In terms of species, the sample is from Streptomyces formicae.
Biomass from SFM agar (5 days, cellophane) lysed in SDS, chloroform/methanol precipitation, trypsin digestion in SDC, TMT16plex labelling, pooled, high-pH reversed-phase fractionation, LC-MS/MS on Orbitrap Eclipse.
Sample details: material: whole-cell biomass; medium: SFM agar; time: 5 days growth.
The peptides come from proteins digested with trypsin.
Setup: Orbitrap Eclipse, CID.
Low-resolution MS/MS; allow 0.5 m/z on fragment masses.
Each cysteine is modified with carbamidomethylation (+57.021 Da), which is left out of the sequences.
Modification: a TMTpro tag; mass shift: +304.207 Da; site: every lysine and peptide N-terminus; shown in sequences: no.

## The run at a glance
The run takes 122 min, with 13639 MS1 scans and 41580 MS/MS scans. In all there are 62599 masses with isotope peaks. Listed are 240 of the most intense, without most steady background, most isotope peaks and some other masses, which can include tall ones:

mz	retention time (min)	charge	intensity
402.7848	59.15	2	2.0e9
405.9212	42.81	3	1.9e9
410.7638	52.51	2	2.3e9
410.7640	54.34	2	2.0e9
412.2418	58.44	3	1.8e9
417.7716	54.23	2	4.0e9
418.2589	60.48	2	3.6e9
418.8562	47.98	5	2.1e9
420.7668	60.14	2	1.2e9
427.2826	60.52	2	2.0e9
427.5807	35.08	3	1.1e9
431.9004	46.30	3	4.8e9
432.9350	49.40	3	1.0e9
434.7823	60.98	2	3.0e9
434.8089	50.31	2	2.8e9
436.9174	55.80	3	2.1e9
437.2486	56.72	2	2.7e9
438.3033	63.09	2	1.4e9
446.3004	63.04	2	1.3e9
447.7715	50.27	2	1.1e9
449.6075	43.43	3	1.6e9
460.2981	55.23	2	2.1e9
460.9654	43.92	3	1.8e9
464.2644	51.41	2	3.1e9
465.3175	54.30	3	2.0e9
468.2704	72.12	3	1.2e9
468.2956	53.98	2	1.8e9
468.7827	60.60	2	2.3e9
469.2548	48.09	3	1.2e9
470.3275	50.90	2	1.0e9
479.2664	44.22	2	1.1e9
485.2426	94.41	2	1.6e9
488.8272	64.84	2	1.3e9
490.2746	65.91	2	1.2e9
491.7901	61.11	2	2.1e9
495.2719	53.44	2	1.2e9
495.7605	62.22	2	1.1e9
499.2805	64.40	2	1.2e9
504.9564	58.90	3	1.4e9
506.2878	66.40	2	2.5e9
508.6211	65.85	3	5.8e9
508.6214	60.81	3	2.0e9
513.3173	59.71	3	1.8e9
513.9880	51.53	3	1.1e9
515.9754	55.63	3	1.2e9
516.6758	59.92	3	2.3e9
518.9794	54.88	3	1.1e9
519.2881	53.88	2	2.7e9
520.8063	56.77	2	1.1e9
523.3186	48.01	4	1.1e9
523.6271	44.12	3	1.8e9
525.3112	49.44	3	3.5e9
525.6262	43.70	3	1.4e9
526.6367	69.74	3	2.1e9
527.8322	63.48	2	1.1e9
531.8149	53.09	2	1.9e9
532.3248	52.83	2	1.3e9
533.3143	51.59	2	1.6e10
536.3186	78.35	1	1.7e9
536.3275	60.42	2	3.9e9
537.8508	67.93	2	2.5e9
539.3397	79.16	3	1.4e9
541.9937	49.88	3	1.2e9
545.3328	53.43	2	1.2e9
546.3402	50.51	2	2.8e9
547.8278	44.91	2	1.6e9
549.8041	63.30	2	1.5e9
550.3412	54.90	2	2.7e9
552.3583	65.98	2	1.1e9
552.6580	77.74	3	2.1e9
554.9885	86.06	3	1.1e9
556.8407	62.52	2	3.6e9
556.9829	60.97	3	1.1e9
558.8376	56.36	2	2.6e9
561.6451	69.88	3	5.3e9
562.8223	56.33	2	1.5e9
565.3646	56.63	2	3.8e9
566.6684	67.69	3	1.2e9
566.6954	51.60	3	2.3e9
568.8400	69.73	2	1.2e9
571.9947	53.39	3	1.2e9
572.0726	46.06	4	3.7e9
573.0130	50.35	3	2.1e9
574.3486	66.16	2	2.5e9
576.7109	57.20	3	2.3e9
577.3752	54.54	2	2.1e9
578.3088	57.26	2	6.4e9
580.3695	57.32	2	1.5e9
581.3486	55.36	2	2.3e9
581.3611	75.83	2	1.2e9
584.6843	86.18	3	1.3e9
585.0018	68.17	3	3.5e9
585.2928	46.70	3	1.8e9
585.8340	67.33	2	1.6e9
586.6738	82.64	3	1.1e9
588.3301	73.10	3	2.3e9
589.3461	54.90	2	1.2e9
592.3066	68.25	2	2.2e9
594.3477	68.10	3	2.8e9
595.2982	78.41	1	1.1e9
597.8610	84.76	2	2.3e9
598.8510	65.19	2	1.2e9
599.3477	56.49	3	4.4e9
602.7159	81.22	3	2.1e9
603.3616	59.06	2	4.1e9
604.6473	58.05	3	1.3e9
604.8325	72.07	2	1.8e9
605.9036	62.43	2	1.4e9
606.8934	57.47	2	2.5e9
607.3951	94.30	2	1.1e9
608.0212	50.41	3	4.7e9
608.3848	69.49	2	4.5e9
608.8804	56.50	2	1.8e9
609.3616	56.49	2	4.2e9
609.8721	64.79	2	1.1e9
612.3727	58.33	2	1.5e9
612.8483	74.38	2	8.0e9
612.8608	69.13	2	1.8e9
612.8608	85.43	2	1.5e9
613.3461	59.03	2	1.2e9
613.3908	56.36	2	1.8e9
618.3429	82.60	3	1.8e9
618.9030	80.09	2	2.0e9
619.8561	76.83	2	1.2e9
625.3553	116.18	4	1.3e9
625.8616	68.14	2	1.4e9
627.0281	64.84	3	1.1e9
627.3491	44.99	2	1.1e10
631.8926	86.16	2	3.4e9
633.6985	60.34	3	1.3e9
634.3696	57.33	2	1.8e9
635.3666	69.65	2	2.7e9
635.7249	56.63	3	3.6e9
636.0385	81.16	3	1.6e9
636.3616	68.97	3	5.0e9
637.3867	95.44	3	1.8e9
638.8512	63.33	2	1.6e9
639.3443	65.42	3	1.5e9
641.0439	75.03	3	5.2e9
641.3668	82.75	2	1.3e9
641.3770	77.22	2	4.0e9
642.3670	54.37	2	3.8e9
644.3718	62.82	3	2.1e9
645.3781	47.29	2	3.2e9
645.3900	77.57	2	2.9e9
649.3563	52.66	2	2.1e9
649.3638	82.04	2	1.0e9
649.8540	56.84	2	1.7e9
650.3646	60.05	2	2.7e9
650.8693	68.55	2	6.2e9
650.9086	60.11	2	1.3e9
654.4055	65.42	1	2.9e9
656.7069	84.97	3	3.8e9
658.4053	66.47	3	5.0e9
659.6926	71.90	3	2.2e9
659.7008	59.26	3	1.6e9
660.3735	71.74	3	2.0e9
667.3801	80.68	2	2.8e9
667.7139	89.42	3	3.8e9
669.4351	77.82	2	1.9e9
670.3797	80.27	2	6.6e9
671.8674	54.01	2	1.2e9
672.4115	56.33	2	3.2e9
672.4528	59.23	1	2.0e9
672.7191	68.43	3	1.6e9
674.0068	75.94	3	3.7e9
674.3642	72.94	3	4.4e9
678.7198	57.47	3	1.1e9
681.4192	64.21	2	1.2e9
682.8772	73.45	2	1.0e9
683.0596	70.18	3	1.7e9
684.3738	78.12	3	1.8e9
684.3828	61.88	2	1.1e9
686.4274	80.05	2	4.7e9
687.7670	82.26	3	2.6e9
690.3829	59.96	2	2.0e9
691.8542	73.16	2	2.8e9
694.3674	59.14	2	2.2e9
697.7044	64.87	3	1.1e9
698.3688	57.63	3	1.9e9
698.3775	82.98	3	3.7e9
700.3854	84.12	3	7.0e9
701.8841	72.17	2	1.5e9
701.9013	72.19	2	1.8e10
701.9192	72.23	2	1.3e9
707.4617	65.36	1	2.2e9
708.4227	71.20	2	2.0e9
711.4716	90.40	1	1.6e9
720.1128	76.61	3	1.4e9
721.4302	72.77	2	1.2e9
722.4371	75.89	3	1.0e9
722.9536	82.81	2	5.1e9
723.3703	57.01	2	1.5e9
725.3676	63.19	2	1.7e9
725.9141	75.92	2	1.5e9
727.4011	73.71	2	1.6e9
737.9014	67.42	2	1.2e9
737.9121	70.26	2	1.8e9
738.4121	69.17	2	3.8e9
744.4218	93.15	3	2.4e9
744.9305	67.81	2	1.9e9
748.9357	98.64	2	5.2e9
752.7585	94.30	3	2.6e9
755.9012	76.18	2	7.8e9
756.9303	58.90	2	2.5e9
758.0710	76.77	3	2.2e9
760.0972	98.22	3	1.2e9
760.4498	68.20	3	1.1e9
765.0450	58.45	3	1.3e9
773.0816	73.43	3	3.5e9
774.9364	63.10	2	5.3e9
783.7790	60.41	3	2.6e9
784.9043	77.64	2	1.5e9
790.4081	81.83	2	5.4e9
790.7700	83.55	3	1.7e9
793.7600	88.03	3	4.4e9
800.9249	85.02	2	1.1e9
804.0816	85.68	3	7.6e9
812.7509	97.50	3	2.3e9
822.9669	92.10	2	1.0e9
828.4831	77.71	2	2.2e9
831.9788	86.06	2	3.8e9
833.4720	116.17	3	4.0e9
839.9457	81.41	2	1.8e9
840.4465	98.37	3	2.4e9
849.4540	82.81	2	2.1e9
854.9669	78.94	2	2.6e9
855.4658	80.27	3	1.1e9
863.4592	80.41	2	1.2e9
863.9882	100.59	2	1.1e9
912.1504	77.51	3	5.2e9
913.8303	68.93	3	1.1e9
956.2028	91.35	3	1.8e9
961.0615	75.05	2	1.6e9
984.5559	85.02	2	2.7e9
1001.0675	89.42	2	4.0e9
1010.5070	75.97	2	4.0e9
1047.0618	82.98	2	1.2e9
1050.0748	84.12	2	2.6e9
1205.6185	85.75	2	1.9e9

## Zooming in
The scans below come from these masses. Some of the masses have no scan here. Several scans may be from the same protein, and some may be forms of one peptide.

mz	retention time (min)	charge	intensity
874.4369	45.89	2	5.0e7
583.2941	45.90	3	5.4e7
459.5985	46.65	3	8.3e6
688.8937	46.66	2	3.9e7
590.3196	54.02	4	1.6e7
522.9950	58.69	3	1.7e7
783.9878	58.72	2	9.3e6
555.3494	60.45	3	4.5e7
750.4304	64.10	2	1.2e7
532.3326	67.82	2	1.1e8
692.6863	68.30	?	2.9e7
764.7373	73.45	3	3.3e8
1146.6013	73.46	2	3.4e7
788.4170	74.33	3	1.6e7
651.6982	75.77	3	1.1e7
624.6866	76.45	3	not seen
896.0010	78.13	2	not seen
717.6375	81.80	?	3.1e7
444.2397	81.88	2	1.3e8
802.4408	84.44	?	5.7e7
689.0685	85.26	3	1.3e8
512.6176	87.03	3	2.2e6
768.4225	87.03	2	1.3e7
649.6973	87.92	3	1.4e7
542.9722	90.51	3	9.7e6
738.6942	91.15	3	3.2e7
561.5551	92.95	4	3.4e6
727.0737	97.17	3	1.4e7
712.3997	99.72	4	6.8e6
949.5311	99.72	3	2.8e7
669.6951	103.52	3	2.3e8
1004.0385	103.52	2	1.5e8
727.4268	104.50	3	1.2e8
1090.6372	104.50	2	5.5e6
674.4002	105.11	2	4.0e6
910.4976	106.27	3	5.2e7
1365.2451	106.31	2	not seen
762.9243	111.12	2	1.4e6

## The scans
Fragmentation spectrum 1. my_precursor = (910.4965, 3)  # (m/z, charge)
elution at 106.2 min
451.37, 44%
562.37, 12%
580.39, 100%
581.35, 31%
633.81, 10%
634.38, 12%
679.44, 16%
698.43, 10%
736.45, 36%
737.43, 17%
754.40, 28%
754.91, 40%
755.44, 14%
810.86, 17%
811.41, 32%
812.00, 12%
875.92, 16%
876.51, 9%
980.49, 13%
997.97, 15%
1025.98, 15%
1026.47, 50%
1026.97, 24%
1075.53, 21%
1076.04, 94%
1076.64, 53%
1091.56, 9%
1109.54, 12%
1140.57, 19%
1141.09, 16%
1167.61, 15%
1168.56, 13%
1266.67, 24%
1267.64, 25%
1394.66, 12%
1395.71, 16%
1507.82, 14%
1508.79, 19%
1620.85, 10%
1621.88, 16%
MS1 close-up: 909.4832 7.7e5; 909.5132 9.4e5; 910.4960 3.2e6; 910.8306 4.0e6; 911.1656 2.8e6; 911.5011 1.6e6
Sequence: LGISYDDVVQLLEDEGVEK, 99%
Fragment matches: y1 at 451.37, y2-H2O at 562.37, y2 at 580.39, y2+i at 581.35, b9(2+) at 633.81, y3 at 679.44, y4 at 736.45, y4+i at 737.43, b11(2+) at 754.91, b12(2+) at 811.41, b13(2+) at 875.92, y6 at 980.49, b15(2+) at 997.97, b16(2+) at 1026.47, b17(2+) at 1076.04, y7-H2O at 1091.56, y7 at 1109.54, b18(2+) at 1140.57, b8 at 1167.61, b8+i at 1168.56, b9 at 1266.67, b10 at 1394.66, b11 at 1507.82, b12 at 1620.85

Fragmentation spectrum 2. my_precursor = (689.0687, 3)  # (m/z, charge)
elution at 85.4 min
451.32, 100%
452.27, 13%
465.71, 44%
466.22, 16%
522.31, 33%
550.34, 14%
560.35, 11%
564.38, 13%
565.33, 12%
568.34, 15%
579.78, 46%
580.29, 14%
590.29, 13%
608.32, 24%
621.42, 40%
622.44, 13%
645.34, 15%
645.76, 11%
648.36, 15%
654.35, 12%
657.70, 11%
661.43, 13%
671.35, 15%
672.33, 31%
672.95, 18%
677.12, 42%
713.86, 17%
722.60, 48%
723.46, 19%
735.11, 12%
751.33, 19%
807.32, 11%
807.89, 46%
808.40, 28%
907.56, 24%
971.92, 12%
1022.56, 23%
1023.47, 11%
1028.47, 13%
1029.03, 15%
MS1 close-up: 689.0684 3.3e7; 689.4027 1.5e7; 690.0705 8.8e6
Sequence: LFHIDLN(deam)GQTGIK, 98%
Fragment matches: y1 at 451.32, y1+i at 452.27, b5(2+) at 465.71, b6(2+) at 522.31, y2 at 564.38, y8(2+) at 568.34, b7(2+) at 579.78, b8(2+) at 608.32, y3 at 621.42, y3+i at 622.44, b9(2+) at 672.33, b10-H2O(2+) at 713.86, y4 at 722.60, y4+i at 723.46, b11(2+) or y11(2+) at 751.33, b12(2+) at 807.89, y6 at 907.56, y7 at 1022.56, y7+i at 1023.47

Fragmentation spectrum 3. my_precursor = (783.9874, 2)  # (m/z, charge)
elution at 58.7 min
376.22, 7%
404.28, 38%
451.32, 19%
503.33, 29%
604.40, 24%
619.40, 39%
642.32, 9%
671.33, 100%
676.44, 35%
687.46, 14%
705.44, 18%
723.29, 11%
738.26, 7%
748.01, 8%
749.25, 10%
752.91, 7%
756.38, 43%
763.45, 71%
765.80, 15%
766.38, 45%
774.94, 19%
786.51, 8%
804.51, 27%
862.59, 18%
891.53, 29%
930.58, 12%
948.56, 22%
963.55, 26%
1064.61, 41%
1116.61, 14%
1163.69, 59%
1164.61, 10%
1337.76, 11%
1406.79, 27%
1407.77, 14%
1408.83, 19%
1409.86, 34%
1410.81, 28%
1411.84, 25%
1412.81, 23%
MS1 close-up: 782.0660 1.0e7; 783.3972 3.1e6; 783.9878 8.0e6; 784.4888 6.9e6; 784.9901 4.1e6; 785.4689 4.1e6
Sequence: VVTTVSGPAK, 99%
Fragment matches: a1 at 376.22, b1 at 404.28, y1 at 451.32, b2 at 503.33, b3 at 604.40, y3 at 619.40, y4 at 676.44, b4-H2O at 687.46, b4 at 705.44, y5 at 763.45, parent-H2O(2+) at 774.94, b5-H2O at 786.51, b5 at 804.51, y6 at 862.59, b6 at 891.53, b7-H2O at 930.58, b7 at 948.56, y7 at 963.55, y8 at 1064.61, b9 at 1116.61, y9 at 1163.69, y9+i at 1164.61

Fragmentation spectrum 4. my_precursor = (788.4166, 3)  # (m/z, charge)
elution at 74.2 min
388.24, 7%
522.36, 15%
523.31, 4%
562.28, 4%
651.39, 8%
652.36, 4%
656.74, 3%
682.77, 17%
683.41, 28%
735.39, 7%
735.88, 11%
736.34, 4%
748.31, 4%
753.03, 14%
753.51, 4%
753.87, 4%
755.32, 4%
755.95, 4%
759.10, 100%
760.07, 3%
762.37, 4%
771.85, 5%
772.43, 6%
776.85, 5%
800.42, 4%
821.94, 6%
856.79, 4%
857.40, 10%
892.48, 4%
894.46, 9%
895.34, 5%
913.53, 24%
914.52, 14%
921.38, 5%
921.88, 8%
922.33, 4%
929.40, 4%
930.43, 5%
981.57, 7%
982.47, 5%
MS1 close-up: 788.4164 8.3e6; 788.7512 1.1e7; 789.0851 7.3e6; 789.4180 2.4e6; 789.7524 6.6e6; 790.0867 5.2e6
Sequence: YFGGALPEATASGDAEKA, 90%
Fragment matches: y2 at 522.36, y2+i at 523.31, y3 at 651.39, b11-H2O(2+) at 682.77, b12(2+) at 735.88, b5 at 800.42, b15(2+) at 857.40, y6 at 894.46, y6+i at 895.34, b6 at 913.53, b6+i at 914.52, y7 at 981.57, y7+i at 982.47

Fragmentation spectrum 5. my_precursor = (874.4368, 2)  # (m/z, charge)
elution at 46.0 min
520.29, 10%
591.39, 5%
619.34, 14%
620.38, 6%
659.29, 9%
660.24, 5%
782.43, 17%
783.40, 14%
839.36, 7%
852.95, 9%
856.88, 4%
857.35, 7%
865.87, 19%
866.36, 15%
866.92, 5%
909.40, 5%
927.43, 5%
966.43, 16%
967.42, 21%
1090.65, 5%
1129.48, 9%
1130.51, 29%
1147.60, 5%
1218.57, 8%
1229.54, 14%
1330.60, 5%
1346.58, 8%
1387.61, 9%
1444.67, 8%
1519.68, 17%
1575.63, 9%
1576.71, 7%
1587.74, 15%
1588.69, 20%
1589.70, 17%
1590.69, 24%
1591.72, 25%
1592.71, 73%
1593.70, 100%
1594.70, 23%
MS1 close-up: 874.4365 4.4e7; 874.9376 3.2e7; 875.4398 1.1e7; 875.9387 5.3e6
Sequence: GGTVYGSYGAQNGGR, 90%
Fragment matches: b3 at 520.29, a4 at 591.39, b4 at 619.34, b4+i at 620.38, y7 at 659.29, y7+i at 660.24, b5 at 782.43, b6 at 839.36, parent-NH3(2+) at 866.36, y9 at 909.40, y10 at 966.43, y11 at 1129.48

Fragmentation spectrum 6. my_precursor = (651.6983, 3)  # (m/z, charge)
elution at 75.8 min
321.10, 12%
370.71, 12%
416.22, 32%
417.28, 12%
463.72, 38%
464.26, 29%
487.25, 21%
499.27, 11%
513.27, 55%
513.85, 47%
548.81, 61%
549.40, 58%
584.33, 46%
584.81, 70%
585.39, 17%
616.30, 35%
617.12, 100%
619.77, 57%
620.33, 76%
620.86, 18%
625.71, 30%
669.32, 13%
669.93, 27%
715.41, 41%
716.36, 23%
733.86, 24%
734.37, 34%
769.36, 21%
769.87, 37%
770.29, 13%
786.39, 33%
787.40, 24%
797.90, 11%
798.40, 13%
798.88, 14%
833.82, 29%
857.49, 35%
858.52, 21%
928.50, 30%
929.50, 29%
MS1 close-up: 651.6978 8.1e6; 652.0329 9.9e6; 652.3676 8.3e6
Sequence: QHAVADVAAAVEAGALR, 99%
Fragment matches: b3(2+) at 321.10, b4(2+) at 370.71, y4 at 416.22, y4+i at 417.28, b6(2+) at 463.72, y5 at 487.25, b7(2+) at 513.27, b8(2+) at 548.81, b9(2+) at 584.81, y6 at 616.30, b10(2+) at 620.33, b11(2+) at 669.32, y7 at 715.41, y7+i at 716.36, b12(2+) at 734.37, b13(2+) at 769.87, y8 at 786.39, b14(2+) at 798.40, b15(2+) at 833.82, y9 at 857.49, y9+i at 858.52, y10 at 928.50

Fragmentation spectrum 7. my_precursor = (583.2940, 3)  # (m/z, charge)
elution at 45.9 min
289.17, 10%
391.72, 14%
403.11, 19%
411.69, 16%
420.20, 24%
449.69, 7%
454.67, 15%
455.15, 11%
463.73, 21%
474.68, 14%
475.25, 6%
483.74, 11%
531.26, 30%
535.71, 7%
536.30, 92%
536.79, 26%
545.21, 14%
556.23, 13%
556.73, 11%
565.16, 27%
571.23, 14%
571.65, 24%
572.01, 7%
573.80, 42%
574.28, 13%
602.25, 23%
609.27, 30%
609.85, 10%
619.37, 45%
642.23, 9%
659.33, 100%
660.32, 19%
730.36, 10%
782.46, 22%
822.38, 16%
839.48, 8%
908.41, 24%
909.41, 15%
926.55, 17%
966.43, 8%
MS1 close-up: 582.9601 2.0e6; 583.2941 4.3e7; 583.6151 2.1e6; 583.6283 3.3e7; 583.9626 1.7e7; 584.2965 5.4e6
Same neutral mass as scan 5, in a different charge state and at about the same time. Recurring here: scan 5's b4, b5, b6, y7 and y10.
Sequence: GGTVYGSYGAQNGGR, 99%
Fragment matches: y3 at 289.17, y4 at 403.11, y8(2+) at 411.69, b7(2+) at 463.73, y10(2+) at 483.74, y5 at 531.26, b8-H2O(2+) at 536.30, b8(2+) at 545.21, b9(2+) at 573.80, y6 at 602.25, b10(2+) at 609.27, b4 at 619.37, y7 at 659.33, y7+i at 660.32, b12(2+) at 730.36, b5 at 782.46, y8 at 822.38, b6 at 839.48, b7 at 926.55, y10 at 966.43

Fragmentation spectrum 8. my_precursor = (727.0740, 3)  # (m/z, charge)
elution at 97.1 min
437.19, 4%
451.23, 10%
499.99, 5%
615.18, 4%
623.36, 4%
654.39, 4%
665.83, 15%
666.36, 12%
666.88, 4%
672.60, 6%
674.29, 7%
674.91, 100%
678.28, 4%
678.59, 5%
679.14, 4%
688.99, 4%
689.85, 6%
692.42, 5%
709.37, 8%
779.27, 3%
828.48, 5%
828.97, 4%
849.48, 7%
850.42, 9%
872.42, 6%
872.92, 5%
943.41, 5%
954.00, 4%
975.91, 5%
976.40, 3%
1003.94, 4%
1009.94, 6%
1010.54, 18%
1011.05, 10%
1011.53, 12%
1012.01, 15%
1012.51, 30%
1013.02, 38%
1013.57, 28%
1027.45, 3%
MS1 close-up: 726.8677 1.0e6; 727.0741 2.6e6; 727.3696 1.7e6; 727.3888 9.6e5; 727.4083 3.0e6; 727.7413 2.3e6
Sequence: MKEAFDLLGEYVR, 90%
Fragment matches: y3 at 437.19, y5 at 623.36, b6(2+) at 665.83, y7 at 849.48, b2-H2O at 850.42

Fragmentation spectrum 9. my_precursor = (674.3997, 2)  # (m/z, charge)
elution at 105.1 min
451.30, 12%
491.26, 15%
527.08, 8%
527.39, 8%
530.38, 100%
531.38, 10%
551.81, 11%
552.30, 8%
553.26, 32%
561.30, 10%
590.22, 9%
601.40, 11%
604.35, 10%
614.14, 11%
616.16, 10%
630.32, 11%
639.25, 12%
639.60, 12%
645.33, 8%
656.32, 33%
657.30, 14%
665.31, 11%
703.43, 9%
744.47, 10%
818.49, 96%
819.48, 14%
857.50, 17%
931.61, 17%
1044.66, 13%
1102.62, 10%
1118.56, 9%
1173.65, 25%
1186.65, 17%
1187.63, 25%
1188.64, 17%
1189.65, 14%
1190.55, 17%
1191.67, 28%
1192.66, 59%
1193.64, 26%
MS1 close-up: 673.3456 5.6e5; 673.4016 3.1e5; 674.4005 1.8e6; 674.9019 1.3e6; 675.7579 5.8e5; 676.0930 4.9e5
Sequence: WLVDLLER, 99%
Fragment matches: b1 at 491.26, y4 at 530.38, y4+i at 531.38, b2 at 604.35, y5 at 645.33, parent-H2O(2+) at 665.31, b3 at 703.43, y6 at 744.47, b4 at 818.49, b4+i at 819.48, y7 at 857.50, b5 at 931.61, b6 at 1044.66, b7 at 1173.65

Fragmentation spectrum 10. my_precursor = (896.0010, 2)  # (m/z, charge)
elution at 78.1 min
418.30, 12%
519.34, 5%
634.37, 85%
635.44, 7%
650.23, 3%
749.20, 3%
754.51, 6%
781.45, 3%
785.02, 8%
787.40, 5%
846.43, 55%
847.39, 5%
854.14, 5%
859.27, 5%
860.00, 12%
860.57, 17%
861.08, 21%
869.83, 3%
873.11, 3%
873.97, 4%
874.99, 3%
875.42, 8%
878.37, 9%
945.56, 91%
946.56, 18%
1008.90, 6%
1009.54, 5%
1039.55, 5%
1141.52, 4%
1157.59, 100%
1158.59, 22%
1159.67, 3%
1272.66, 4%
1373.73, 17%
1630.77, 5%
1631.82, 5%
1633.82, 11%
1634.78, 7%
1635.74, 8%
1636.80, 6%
Sequence: LTDPDPVVAGYALR, 90%
Fragment matches: b1 at 418.30, b2 at 519.34, b3 at 634.37, b3+i at 635.44, y6 at 650.23, b5 at 846.43, b5+i at 847.39, y9 at 945.56, y9+i at 946.56, b8 at 1141.52, y11 at 1157.59, y11+i at 1158.59, y12 at 1272.66, y13 at 1373.73

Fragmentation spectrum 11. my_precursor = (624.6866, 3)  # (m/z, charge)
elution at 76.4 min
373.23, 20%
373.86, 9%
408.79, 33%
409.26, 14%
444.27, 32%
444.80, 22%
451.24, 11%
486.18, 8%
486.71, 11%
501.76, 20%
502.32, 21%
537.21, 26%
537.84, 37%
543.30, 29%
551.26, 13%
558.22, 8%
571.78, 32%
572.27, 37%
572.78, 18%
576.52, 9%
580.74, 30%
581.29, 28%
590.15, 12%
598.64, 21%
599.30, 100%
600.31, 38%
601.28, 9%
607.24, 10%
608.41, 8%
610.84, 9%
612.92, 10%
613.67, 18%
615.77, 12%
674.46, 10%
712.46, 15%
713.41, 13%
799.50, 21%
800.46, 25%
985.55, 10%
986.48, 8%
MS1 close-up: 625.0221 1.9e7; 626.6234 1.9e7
Sequence: LAGQAAADASLPLDVR, 90%
Fragment matches: b6(2+) at 408.79, b7(2+) at 444.27, b8(2+) at 501.76, y4 at 502.32, b9(2+) at 537.21, b10-H2O(2+) at 571.78, b10(2+) at 580.74, y5 at 599.30, y5+i at 600.31, b4 at 674.46, y6 at 712.46, y7 at 799.50, y9 at 985.55

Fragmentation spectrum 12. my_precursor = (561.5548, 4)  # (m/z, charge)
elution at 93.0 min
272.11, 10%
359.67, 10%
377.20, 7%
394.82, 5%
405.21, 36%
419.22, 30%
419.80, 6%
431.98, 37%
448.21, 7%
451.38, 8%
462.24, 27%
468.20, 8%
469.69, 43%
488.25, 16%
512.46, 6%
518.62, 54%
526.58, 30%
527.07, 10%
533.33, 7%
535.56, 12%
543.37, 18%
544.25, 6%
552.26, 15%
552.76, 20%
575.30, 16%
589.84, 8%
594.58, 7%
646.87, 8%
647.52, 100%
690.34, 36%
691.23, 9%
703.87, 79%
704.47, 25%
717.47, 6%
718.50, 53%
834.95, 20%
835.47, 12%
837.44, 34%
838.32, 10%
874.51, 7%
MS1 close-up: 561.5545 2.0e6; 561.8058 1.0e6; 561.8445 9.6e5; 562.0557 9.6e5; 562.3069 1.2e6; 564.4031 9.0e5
Sequence: unassigned

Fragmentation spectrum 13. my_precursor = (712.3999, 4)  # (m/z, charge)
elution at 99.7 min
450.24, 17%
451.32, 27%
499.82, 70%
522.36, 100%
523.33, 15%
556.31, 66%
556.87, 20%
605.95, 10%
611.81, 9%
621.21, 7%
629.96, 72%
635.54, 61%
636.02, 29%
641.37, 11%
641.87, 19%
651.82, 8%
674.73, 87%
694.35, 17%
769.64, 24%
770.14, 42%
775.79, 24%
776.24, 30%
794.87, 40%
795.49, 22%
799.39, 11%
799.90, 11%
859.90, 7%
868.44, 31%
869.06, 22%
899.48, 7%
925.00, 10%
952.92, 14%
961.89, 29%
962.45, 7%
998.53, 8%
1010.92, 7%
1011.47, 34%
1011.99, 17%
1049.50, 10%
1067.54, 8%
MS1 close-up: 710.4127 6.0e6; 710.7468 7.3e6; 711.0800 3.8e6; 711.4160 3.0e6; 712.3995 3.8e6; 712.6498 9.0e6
Sequence: VDPPDAVLFPEEAAVVANSVAK, 90%
Fragment matches: y1 at 451.32, y2 at 522.36, y2+i at 523.33, y3 at 621.21, y13(2+) at 794.87, y14(2+) at 868.44, b6 at 899.48, y15(2+) at 925.00, b7 at 998.53, y18(2+) at 1067.54

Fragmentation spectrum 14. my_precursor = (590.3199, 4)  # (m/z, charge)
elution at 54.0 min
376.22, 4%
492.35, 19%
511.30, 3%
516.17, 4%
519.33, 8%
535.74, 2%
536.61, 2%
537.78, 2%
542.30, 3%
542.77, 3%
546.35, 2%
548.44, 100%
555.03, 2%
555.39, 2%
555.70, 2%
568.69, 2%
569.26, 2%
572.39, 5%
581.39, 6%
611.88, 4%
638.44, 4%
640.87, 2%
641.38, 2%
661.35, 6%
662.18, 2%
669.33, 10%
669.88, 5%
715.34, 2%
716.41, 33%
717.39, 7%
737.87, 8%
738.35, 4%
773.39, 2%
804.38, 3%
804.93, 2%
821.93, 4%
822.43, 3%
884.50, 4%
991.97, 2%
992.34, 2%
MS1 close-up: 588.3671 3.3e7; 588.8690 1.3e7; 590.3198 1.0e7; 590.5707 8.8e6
Sequence: APAGDPAHDNSVNGLPLRPR, 99%
Fragment matches: b1 at 376.22, y13(3+) at 492.35, y15(3+) at 548.44, y10(2+) at 555.03, y11(2+) at 611.88, y5 at 638.44, b11(2+) or y12(2+) at 669.33, b5 at 716.41, b5+i at 717.39, y13(2+) at 737.87, y14(2+) at 773.39, b14(2+) at 804.38, y15(2+) at 821.93, b7 at 884.50

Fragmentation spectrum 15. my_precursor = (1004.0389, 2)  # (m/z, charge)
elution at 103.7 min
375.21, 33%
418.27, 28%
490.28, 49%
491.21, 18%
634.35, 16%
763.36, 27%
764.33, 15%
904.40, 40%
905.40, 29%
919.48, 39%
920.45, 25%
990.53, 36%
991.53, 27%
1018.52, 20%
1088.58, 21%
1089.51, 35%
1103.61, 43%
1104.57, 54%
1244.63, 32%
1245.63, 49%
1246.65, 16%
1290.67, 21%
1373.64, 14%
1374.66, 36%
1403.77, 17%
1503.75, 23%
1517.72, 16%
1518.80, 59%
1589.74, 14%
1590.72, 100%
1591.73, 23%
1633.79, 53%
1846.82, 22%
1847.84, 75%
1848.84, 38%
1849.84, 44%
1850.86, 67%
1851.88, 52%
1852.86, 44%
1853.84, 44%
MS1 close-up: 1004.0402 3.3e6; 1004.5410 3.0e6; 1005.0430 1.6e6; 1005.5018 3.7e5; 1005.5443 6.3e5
Sequence: LSEEGVAIWLDDLSR, 99%
Fragment matches: y3 at 375.21, b1 at 418.27, y4 at 490.28, y4+i at 491.21, b3 at 634.35, b4 at 763.36, b4+i at 764.33, y7 at 904.40, y7+i at 905.40, b6 at 919.48, b6+i at 920.45, b7 at 990.53, b7+i at 991.53, y9 at 1088.58, b8 at 1103.61, y11 at 1244.63, y12 at 1373.64, b11 at 1517.72, y14 at 1589.74

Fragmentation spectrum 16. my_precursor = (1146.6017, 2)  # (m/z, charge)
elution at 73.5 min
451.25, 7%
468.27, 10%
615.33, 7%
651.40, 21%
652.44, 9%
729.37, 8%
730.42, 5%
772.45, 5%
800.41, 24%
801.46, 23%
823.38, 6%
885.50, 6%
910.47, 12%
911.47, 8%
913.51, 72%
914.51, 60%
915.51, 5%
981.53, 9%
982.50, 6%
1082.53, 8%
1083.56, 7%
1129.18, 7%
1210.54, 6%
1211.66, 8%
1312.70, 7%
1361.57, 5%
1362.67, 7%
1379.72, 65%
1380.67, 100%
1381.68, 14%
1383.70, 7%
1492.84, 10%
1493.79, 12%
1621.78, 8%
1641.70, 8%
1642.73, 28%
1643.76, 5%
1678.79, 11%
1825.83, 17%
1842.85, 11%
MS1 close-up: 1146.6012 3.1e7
Compared with scan 4, this peptide measures about 71.04 Da lighter. Recurring here: that scan's b5 and b6. Moved by the same mass: that scan's y2 to 451.25 (y1 here), y6 to 823.38 (y5 here), y7 to 910.47 (y6 here).
Sequence: YFGGALPEATASGDAEK, 99%
Fragment matches: y1 at 451.25, b1 at 468.27, b2 at 615.33, y3 at 651.40, y3+i at 652.44, b4 at 729.37, a5 at 772.45, b5 at 800.41, y5 at 823.38, a6 at 885.50, y6 at 910.47, y6+i at 911.47, b6 at 913.51, y7 at 981.53, y8 at 1082.53, b9 at 1210.54, y11-H2O at 1361.57, y11-NH3 at 1362.67, y11 at 1379.72, y12 at 1492.84, b14 at 1641.70

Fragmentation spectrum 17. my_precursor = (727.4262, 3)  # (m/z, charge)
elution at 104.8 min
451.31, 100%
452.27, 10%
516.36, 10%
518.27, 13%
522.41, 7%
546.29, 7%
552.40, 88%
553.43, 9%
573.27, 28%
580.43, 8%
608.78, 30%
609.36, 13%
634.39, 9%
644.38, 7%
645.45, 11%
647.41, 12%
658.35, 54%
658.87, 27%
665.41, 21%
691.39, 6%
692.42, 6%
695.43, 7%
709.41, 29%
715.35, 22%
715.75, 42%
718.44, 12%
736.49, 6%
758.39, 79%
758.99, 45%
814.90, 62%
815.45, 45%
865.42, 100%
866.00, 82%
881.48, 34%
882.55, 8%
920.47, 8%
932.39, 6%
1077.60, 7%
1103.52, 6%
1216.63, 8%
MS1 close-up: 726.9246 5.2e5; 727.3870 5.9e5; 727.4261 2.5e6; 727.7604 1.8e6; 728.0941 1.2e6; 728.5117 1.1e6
Sequence: GALVVEDDLVEALTK, 99%
Fragment matches: y1 at 451.31, y1+i at 452.27, a3 at 518.27, b3 at 546.29, y2 at 552.40, y2+i at 553.43, b9(2+) at 608.78, b4 at 645.45, y3-H2O at 647.41, b10(2+) at 658.35, y3 at 665.41, y4-H2O at 718.44, y4 at 736.49, b12(2+) at 758.39, b13(2+) at 814.90, y5 or b14(2+) at 865.42, y7 at 1077.60, b8 at 1103.52, b9 at 1216.63

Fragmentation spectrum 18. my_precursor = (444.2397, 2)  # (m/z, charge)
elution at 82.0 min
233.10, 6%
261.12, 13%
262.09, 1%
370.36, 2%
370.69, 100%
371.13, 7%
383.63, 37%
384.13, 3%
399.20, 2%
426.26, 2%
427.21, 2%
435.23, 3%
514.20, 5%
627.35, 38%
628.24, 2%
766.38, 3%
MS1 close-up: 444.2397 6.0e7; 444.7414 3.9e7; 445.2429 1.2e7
Sequence: none found

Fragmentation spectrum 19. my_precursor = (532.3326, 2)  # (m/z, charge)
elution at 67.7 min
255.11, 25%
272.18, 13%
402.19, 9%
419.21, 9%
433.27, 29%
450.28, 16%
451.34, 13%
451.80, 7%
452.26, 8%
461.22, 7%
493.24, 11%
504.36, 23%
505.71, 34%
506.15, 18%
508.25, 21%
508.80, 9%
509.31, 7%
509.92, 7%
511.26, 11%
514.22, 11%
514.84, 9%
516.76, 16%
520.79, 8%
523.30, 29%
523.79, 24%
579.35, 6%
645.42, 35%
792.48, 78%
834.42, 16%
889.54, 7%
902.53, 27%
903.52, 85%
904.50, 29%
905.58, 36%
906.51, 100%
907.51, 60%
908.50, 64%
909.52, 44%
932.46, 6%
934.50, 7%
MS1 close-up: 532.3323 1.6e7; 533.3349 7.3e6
Sequence: GAVLFPR, 95%
Fragment matches: y2-NH3 at 255.11, y2 at 272.18, y3-NH3 at 402.19, y3 at 419.21, b2 at 433.27, a3 at 504.36, b3-H2O or y4-H2O at 514.22, parent-H2O(2+) at 523.30, b4 at 645.42, b5 at 792.48, b6 at 889.54

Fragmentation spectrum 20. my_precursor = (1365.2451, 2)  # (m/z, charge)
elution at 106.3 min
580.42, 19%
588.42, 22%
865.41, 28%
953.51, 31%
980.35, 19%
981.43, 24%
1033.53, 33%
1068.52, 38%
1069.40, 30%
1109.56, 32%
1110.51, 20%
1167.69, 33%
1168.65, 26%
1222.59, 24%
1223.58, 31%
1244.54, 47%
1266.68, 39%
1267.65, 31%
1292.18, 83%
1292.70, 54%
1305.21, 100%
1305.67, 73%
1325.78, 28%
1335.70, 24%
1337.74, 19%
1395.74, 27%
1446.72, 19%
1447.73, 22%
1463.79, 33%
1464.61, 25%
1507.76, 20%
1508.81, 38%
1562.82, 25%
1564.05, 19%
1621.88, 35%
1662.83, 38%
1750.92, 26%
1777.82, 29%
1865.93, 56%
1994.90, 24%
Same neutral mass as scan 1, in a different charge state and at about the same time. Shared peaks include scan 1's b8, b9, b11, y2, y6 and y7.
Sequence: LGISYDDVVQLLEDEGVEK, 99%
Fragment matches: y2 at 580.42, b3 at 588.42, y5 at 865.41, b6 at 953.51, y6 at 980.35, b7 at 1068.52, b7+i at 1069.40, y7 at 1109.56, y7+i at 1110.51, b8 at 1167.69, b8+i at 1168.65, y8 at 1222.59, b9 at 1266.68, b9+i at 1267.65, y9 at 1335.70, y10-NH3 at 1446.72, y10 at 1463.79, y10+i at 1464.61, b11 at 1507.76, y11 at 1562.82

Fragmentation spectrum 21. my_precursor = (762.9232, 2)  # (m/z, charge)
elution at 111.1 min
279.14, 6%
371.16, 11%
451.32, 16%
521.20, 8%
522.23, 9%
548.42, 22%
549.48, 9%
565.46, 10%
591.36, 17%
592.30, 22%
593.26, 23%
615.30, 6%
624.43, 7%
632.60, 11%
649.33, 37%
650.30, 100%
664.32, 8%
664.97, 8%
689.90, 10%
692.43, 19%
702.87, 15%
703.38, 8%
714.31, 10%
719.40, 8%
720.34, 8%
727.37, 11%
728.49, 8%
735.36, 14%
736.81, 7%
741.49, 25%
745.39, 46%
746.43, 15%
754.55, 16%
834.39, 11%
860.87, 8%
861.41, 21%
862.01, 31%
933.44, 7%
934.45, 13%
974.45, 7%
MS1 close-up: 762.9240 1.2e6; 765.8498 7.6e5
Sequence: unassigned

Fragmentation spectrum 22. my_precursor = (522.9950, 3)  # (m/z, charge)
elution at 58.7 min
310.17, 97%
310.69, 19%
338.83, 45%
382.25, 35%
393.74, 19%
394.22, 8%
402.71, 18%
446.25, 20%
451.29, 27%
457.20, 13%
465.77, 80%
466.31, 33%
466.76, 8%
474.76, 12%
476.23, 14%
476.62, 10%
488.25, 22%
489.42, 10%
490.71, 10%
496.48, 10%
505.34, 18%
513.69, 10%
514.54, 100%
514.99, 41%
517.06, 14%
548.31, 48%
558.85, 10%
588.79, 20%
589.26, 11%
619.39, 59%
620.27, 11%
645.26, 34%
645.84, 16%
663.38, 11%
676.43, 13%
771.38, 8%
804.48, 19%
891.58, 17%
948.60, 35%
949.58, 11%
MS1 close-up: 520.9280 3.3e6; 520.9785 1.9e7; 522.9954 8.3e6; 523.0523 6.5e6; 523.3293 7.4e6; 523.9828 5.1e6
Same neutral mass as scan 3, in a different charge state and at about the same time. Recurring here: scan 3's b5, b6, b7, y1, y3 and y4.
Sequence: VVTTVSGPAK, 90%
Fragment matches: y3(2+) at 310.17, y4(2+) at 338.83, y5(2+) at 382.25, b5-H2O(2+) at 393.74, b5(2+) at 402.71, b6(2+) at 446.25, y1 at 451.29, b7-H2O(2+) at 465.77, b7(2+) at 474.76, y2-NH3 at 505.34, b8-H2O(2+) at 514.54, parent-H2O(3+) at 517.06, b9(2+) at 558.85, y3 at 619.39, y3+i at 620.27, y4 at 676.43, b5 at 804.48, b6 at 891.58, b7 at 948.60, b7+i at 949.58

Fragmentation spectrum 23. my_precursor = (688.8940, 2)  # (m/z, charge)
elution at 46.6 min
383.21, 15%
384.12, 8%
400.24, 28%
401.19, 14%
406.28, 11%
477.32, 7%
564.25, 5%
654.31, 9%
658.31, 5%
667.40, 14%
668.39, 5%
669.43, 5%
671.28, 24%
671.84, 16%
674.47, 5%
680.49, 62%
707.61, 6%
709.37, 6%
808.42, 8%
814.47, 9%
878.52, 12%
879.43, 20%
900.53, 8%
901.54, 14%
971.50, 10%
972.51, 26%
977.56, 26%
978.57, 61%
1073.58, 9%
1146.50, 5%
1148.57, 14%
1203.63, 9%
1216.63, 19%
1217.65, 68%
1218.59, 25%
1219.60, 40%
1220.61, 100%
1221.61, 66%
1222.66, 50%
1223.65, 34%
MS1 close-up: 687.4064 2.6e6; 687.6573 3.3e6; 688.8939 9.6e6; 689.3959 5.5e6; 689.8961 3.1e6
Sequence: TASGSVAVPGAR, 99%
Fragment matches: y4-NH3 at 383.21, y4 at 400.24, b1 at 406.28, b2 at 477.32, b3 at 564.25, b7 at 878.52, y10 at 900.53, y11 at 971.50, b8 at 977.56

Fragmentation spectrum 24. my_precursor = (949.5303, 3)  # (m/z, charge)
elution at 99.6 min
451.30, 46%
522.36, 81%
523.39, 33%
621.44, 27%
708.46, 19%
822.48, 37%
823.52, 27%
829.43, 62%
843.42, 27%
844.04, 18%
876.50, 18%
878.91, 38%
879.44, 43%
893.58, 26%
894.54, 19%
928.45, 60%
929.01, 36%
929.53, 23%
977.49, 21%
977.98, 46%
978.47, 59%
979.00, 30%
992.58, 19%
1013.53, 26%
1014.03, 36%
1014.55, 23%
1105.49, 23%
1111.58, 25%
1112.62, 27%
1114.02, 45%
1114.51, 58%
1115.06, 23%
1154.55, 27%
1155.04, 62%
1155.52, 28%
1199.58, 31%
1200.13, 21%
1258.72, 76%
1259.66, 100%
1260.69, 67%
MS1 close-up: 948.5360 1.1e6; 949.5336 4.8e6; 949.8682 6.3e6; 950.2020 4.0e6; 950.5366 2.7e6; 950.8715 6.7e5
Same neutral mass as scan 13, in a different charge state and at about the same time. Recurring here: that scan's y1, y2 and y3.
Sequence: VDPPDAVLFPEEAAVVANSVAK, 90%
Fragment matches: y1 at 451.30, y2 at 522.36, y2+i at 523.39, y3 at 621.44, y4 at 708.46, y5 at 822.48, b13(2+) at 843.42, y6-NH3 at 876.50, b14(2+) at 878.91, y6 at 893.58, y6+i at 894.54, b15(2+) at 928.45, b16(2+) at 977.98, y7 at 992.58, b17(2+) at 1013.53, b8 at 1111.58, b19(2+) at 1114.02, b9 at 1258.72

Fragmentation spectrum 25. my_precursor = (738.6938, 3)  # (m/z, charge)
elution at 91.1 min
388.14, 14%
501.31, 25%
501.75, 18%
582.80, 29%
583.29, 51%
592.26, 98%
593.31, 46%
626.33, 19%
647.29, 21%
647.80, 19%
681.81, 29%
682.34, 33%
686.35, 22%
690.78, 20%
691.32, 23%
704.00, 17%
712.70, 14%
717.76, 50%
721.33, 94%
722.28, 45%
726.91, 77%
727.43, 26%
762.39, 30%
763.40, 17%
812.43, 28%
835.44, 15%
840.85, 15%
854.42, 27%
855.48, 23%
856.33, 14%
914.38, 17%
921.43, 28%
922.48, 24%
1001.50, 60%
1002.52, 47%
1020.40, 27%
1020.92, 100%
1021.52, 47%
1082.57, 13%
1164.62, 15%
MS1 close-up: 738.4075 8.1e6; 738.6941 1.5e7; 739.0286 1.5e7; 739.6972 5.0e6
Sequence: SYALDFYESLEGM(ox)NVR, 99%
Fragment matches: y3 at 388.14, b6(2+) at 501.31, b7(2+) at 582.80, y5 at 592.26, y5+i at 593.31, b3 at 626.33, b8(2+) at 647.29, b9-H2O(2+) at 681.81, b9(2+) at 691.32, y6 at 721.33, y6+i at 722.28, b12(2+) at 840.85, b5 at 854.42, b13(2+) at 914.38, y8 at 921.43, b6 at 1001.50, b6+i at 1002.52, b15(2+) at 1020.92, b7 at 1164.62

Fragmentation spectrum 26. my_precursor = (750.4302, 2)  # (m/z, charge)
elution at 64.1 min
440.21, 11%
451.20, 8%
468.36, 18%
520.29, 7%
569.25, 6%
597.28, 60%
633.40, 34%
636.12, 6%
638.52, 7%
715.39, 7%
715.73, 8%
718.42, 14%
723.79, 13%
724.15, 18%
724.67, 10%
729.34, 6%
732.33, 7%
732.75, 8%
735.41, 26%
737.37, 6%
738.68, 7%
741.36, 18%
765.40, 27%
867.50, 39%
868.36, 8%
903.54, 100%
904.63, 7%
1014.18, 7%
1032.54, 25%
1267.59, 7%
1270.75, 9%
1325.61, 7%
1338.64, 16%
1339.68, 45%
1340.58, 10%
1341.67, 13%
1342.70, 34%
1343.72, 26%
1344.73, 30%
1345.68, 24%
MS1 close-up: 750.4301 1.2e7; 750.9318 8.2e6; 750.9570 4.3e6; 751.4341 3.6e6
Sequence: YEPAPPPGVLR, 99%
Fragment matches: a1 at 440.21, b1 at 468.36, a2 at 569.25, b2 at 597.28, y6 at 638.52, y7-NH3 at 718.42, y7 at 735.41, a4 at 737.37, parent-H2O(2+) at 741.36, b4 at 765.40, y9 at 903.54, y9+i at 904.63, y10 at 1032.54, b10 at 1325.61

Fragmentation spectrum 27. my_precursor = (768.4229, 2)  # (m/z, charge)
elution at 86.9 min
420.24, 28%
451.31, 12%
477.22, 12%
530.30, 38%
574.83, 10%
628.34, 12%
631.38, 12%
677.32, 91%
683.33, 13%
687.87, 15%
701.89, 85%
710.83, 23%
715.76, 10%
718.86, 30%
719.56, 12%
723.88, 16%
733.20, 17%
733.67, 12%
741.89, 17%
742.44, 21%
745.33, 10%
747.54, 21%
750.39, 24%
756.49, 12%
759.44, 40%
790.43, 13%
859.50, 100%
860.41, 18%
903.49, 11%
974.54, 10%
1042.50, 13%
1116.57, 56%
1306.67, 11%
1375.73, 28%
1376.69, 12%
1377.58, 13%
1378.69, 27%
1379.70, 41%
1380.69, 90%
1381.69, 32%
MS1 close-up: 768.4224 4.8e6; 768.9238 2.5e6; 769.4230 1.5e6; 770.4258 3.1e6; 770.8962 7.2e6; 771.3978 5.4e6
Sequence: DAADILRPVFD, 99%
Fragment matches: b1 at 420.24, y4 at 477.22, b7(2+) at 530.30, b9(2+) at 628.34, b4 at 677.32, b10(2+) at 701.89, parent-H2O(2+) at 759.44, b5 at 790.43, y7 at 859.50, y7+i at 860.41, b6 at 903.49, y8 at 974.54, b7-NH3 at 1042.50, y10 at 1116.57

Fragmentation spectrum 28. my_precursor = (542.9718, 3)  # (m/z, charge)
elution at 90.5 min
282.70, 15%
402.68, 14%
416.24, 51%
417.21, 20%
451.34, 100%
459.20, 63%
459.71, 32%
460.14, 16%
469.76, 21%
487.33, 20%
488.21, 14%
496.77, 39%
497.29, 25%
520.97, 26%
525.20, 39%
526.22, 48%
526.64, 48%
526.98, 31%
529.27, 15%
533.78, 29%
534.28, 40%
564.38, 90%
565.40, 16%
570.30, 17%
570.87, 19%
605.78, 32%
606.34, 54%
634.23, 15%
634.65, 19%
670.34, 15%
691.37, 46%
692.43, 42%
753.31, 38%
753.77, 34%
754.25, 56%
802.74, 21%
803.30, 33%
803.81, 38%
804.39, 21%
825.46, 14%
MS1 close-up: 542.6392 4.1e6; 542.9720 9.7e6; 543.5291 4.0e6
Sequence: no confident match

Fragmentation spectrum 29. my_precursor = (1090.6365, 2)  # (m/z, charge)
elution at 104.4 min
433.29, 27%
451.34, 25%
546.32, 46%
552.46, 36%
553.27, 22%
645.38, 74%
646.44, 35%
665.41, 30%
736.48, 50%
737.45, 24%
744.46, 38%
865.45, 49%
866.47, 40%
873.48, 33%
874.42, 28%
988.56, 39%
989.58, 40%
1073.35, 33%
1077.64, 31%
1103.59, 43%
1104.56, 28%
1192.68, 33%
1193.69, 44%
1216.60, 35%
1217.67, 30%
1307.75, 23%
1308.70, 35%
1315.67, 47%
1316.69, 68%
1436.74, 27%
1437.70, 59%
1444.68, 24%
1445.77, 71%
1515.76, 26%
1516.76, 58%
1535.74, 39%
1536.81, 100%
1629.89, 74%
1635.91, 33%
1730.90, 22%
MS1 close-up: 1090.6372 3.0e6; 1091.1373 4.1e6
Same neutral mass as scan 17, in a different charge state and at about the same time. Shared peaks include that scan's b4, b8, b9, y1, y2, y3, y4 and y7.
Sequence: GALVVEDDLVEALTK, 99%
Fragment matches: b2 or y1-H2O at 433.29, y1 at 451.34, b3 at 546.32, y2 at 552.46, b4 at 645.38, b4+i at 646.44, y3 at 665.41, y4 at 736.48, y4+i at 737.45, b5 at 744.46, y5 at 865.45, b6 at 873.48, b7 at 988.56, y7 at 1077.64, b8 at 1103.59, b8+i at 1104.56, y8 at 1192.68, b9 at 1216.60, b9+i at 1217.67, y9 at 1307.75, b10 at 1315.67, y10 at 1436.74, b11 at 1444.68, b12 at 1515.76, y11 at 1535.74, y13-NH3 at 1730.90

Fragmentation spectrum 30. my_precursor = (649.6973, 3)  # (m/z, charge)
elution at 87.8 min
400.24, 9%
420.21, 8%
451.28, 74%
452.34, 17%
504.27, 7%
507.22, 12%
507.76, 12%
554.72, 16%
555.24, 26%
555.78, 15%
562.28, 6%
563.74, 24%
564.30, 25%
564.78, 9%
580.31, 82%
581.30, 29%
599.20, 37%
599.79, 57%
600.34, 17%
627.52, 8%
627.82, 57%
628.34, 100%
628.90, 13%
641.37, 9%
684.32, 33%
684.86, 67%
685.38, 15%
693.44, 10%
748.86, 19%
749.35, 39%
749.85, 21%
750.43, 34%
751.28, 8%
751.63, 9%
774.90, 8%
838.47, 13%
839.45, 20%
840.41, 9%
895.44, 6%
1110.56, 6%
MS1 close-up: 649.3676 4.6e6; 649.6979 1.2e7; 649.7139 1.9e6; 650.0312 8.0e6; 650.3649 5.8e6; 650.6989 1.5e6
Sequence: EVM(ox)DAFLAGLEK, 90%
Fragment matches: y1 at 451.28, y1+i at 452.34, b6(2+) at 507.22, b7-H2O(2+) at 554.72, y2-H2O at 562.28, b7(2+) at 563.74, y2 at 580.31, y2+i at 581.30, b8(2+) at 599.79, b9(2+) at 627.82, b10(2+) at 684.32, y3 at 693.44, b11(2+) at 749.35, a5 at 838.47

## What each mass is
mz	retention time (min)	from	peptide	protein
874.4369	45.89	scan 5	GGTVYGSYGAQNGGR	Putative large secreted protein (A0A291Q5T2)
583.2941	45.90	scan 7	GGTVYGSYGAQNGGR	Putative large secreted protein (A0A291Q5T2)
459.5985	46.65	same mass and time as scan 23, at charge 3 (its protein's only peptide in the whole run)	TASGSVAVPGAR	DUF3097 domain-containing protein (A0A291Q7C9) (rests on one peptide)
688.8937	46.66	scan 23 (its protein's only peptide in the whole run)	TASGSVAVPGAR	DUF3097 domain-containing protein (A0A291Q7C9) (rests on one peptide)
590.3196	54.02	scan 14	APAGDPAHDNSVNGLPLRPR	Putative large secreted protein (A0A291Q5T2)
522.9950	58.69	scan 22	VVTTVSGPAK	Bifunctional protein: zinc-containing alcohol dehydrogenase, quinone oxidoreductase (NADPH:quinone reductase), Similar to arginate lyase (A0A291QLE4)
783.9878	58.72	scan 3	VVTTVSGPAK	Bifunctional protein: zinc-containing alcohol dehydrogenase, quinone oxidoreductase (NADPH:quinone reductase), Similar to arginate lyase (A0A291QLE4)
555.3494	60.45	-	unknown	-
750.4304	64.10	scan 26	YEPAPPPGVLR	Uncharacterized protein (A0A291Q141)
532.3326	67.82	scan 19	GAVLFPR	metG
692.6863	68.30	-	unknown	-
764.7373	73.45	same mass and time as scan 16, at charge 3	YFGGALPEATASGDAEK	metG
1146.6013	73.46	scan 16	YFGGALPEATASGDAEK	metG
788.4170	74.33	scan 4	YFGGALPEATASGDAEKA	metG
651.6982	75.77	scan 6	QHAVADVAAAVEAGALR	Bifunctional protein: zinc-containing alcohol dehydrogenase, quinone oxidoreductase (NADPH:quinone reductase), Similar to arginate lyase (A0A291QLE4)
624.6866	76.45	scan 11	LAGQAAADASLPLDVR	Uncharacterized protein (A0A291Q141)
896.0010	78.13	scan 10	LTDPDPVVAGYALR	Uncharacterized protein (A0A291Q141)
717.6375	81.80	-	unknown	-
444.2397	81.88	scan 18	unknown	-
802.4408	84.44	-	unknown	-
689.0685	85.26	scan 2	LFHIDLN(deam)GQTGIK	xylA
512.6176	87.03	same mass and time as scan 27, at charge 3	DAADILRPVFD	tal
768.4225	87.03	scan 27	DAADILRPVFD	tal
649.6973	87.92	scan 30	EVM(ox)DAFLAGLEK	tal
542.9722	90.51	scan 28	unknown	-
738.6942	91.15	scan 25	SYALDFYESLEGM(ox)NVR	Putative large secreted protein (A0A291Q5T2)
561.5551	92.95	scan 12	unknown	-
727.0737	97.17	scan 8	MKEAFDLLGEYVR	xylA
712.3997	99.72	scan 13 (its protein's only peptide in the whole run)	VDPPDAVLFPEEAAVVANSVAK	4'-phosphopantetheinyl transferase entD (A0A291Q1T9) (rests on one peptide)
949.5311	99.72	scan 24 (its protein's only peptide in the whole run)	VDPPDAVLFPEEAAVVANSVAK	4'-phosphopantetheinyl transferase entD (A0A291Q1T9) (rests on one peptide)
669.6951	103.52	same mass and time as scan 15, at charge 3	LSEEGVAIWLDDLSR	tal
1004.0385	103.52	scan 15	LSEEGVAIWLDDLSR	tal
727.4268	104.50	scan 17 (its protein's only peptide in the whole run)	GALVVEDDLVEALTK	D-3-phosphoglycerate dehydrogenase (A0A291Q918) (rests on one peptide)
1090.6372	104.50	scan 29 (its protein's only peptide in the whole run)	GALVVEDDLVEALTK	D-3-phosphoglycerate dehydrogenase (A0A291Q918) (rests on one peptide)
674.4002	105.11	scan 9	WLVDLLER	xylA
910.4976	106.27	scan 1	LGISYDDVVQLLEDEGVEK	tal
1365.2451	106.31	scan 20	LGISYDDVVQLLEDEGVEK	tal
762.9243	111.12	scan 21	unknown	-

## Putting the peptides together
- Scans 1, 15, 20, 27 and 30: 4 peptides of Transaldolase (tal, A0A291Q5R4). These scans cover residues 8-22, 87-97, 174-185 and 330-348 of its 372 residues.
- Scans 2, 8 and 9: 3 peptides of Xylose isomerase (xylA, A0A291Q1V4). These scans cover residues 158-170, 241-253 and 270-277 of its 388 residues.
- Scans 3, 6 and 22: 2 peptides of Bifunctional protein: zinc-containing alcohol dehydrogenase, quinone oxidoreductase (NADPH:quinone reductase), Similar to arginate lyase (KY5_7318, A0A291QLE4). These scans cover residues 179-188 and 284-300 of its 337 residues.
- Scans 4, 16 and 19: 3 peptides of Methionine--tRNA ligase (metG, A0A291QCJ5). These scans cover residues 384-401 and 526-532 of its 540 residues.
- Scans 5, 7, 14 and 25: 3 peptides of Putative large secreted protein (KY5_1825, A0A291Q5T2). These scans cover residues 162-197 and 227-241 of its 612 residues.
- Scans 10, 11 and 26: 3 peptides of Uncharacterized protein (KY5_0196, A0A291Q141). These scans cover residues 83-96, 273-283 and 674-689 of its 1143 residues.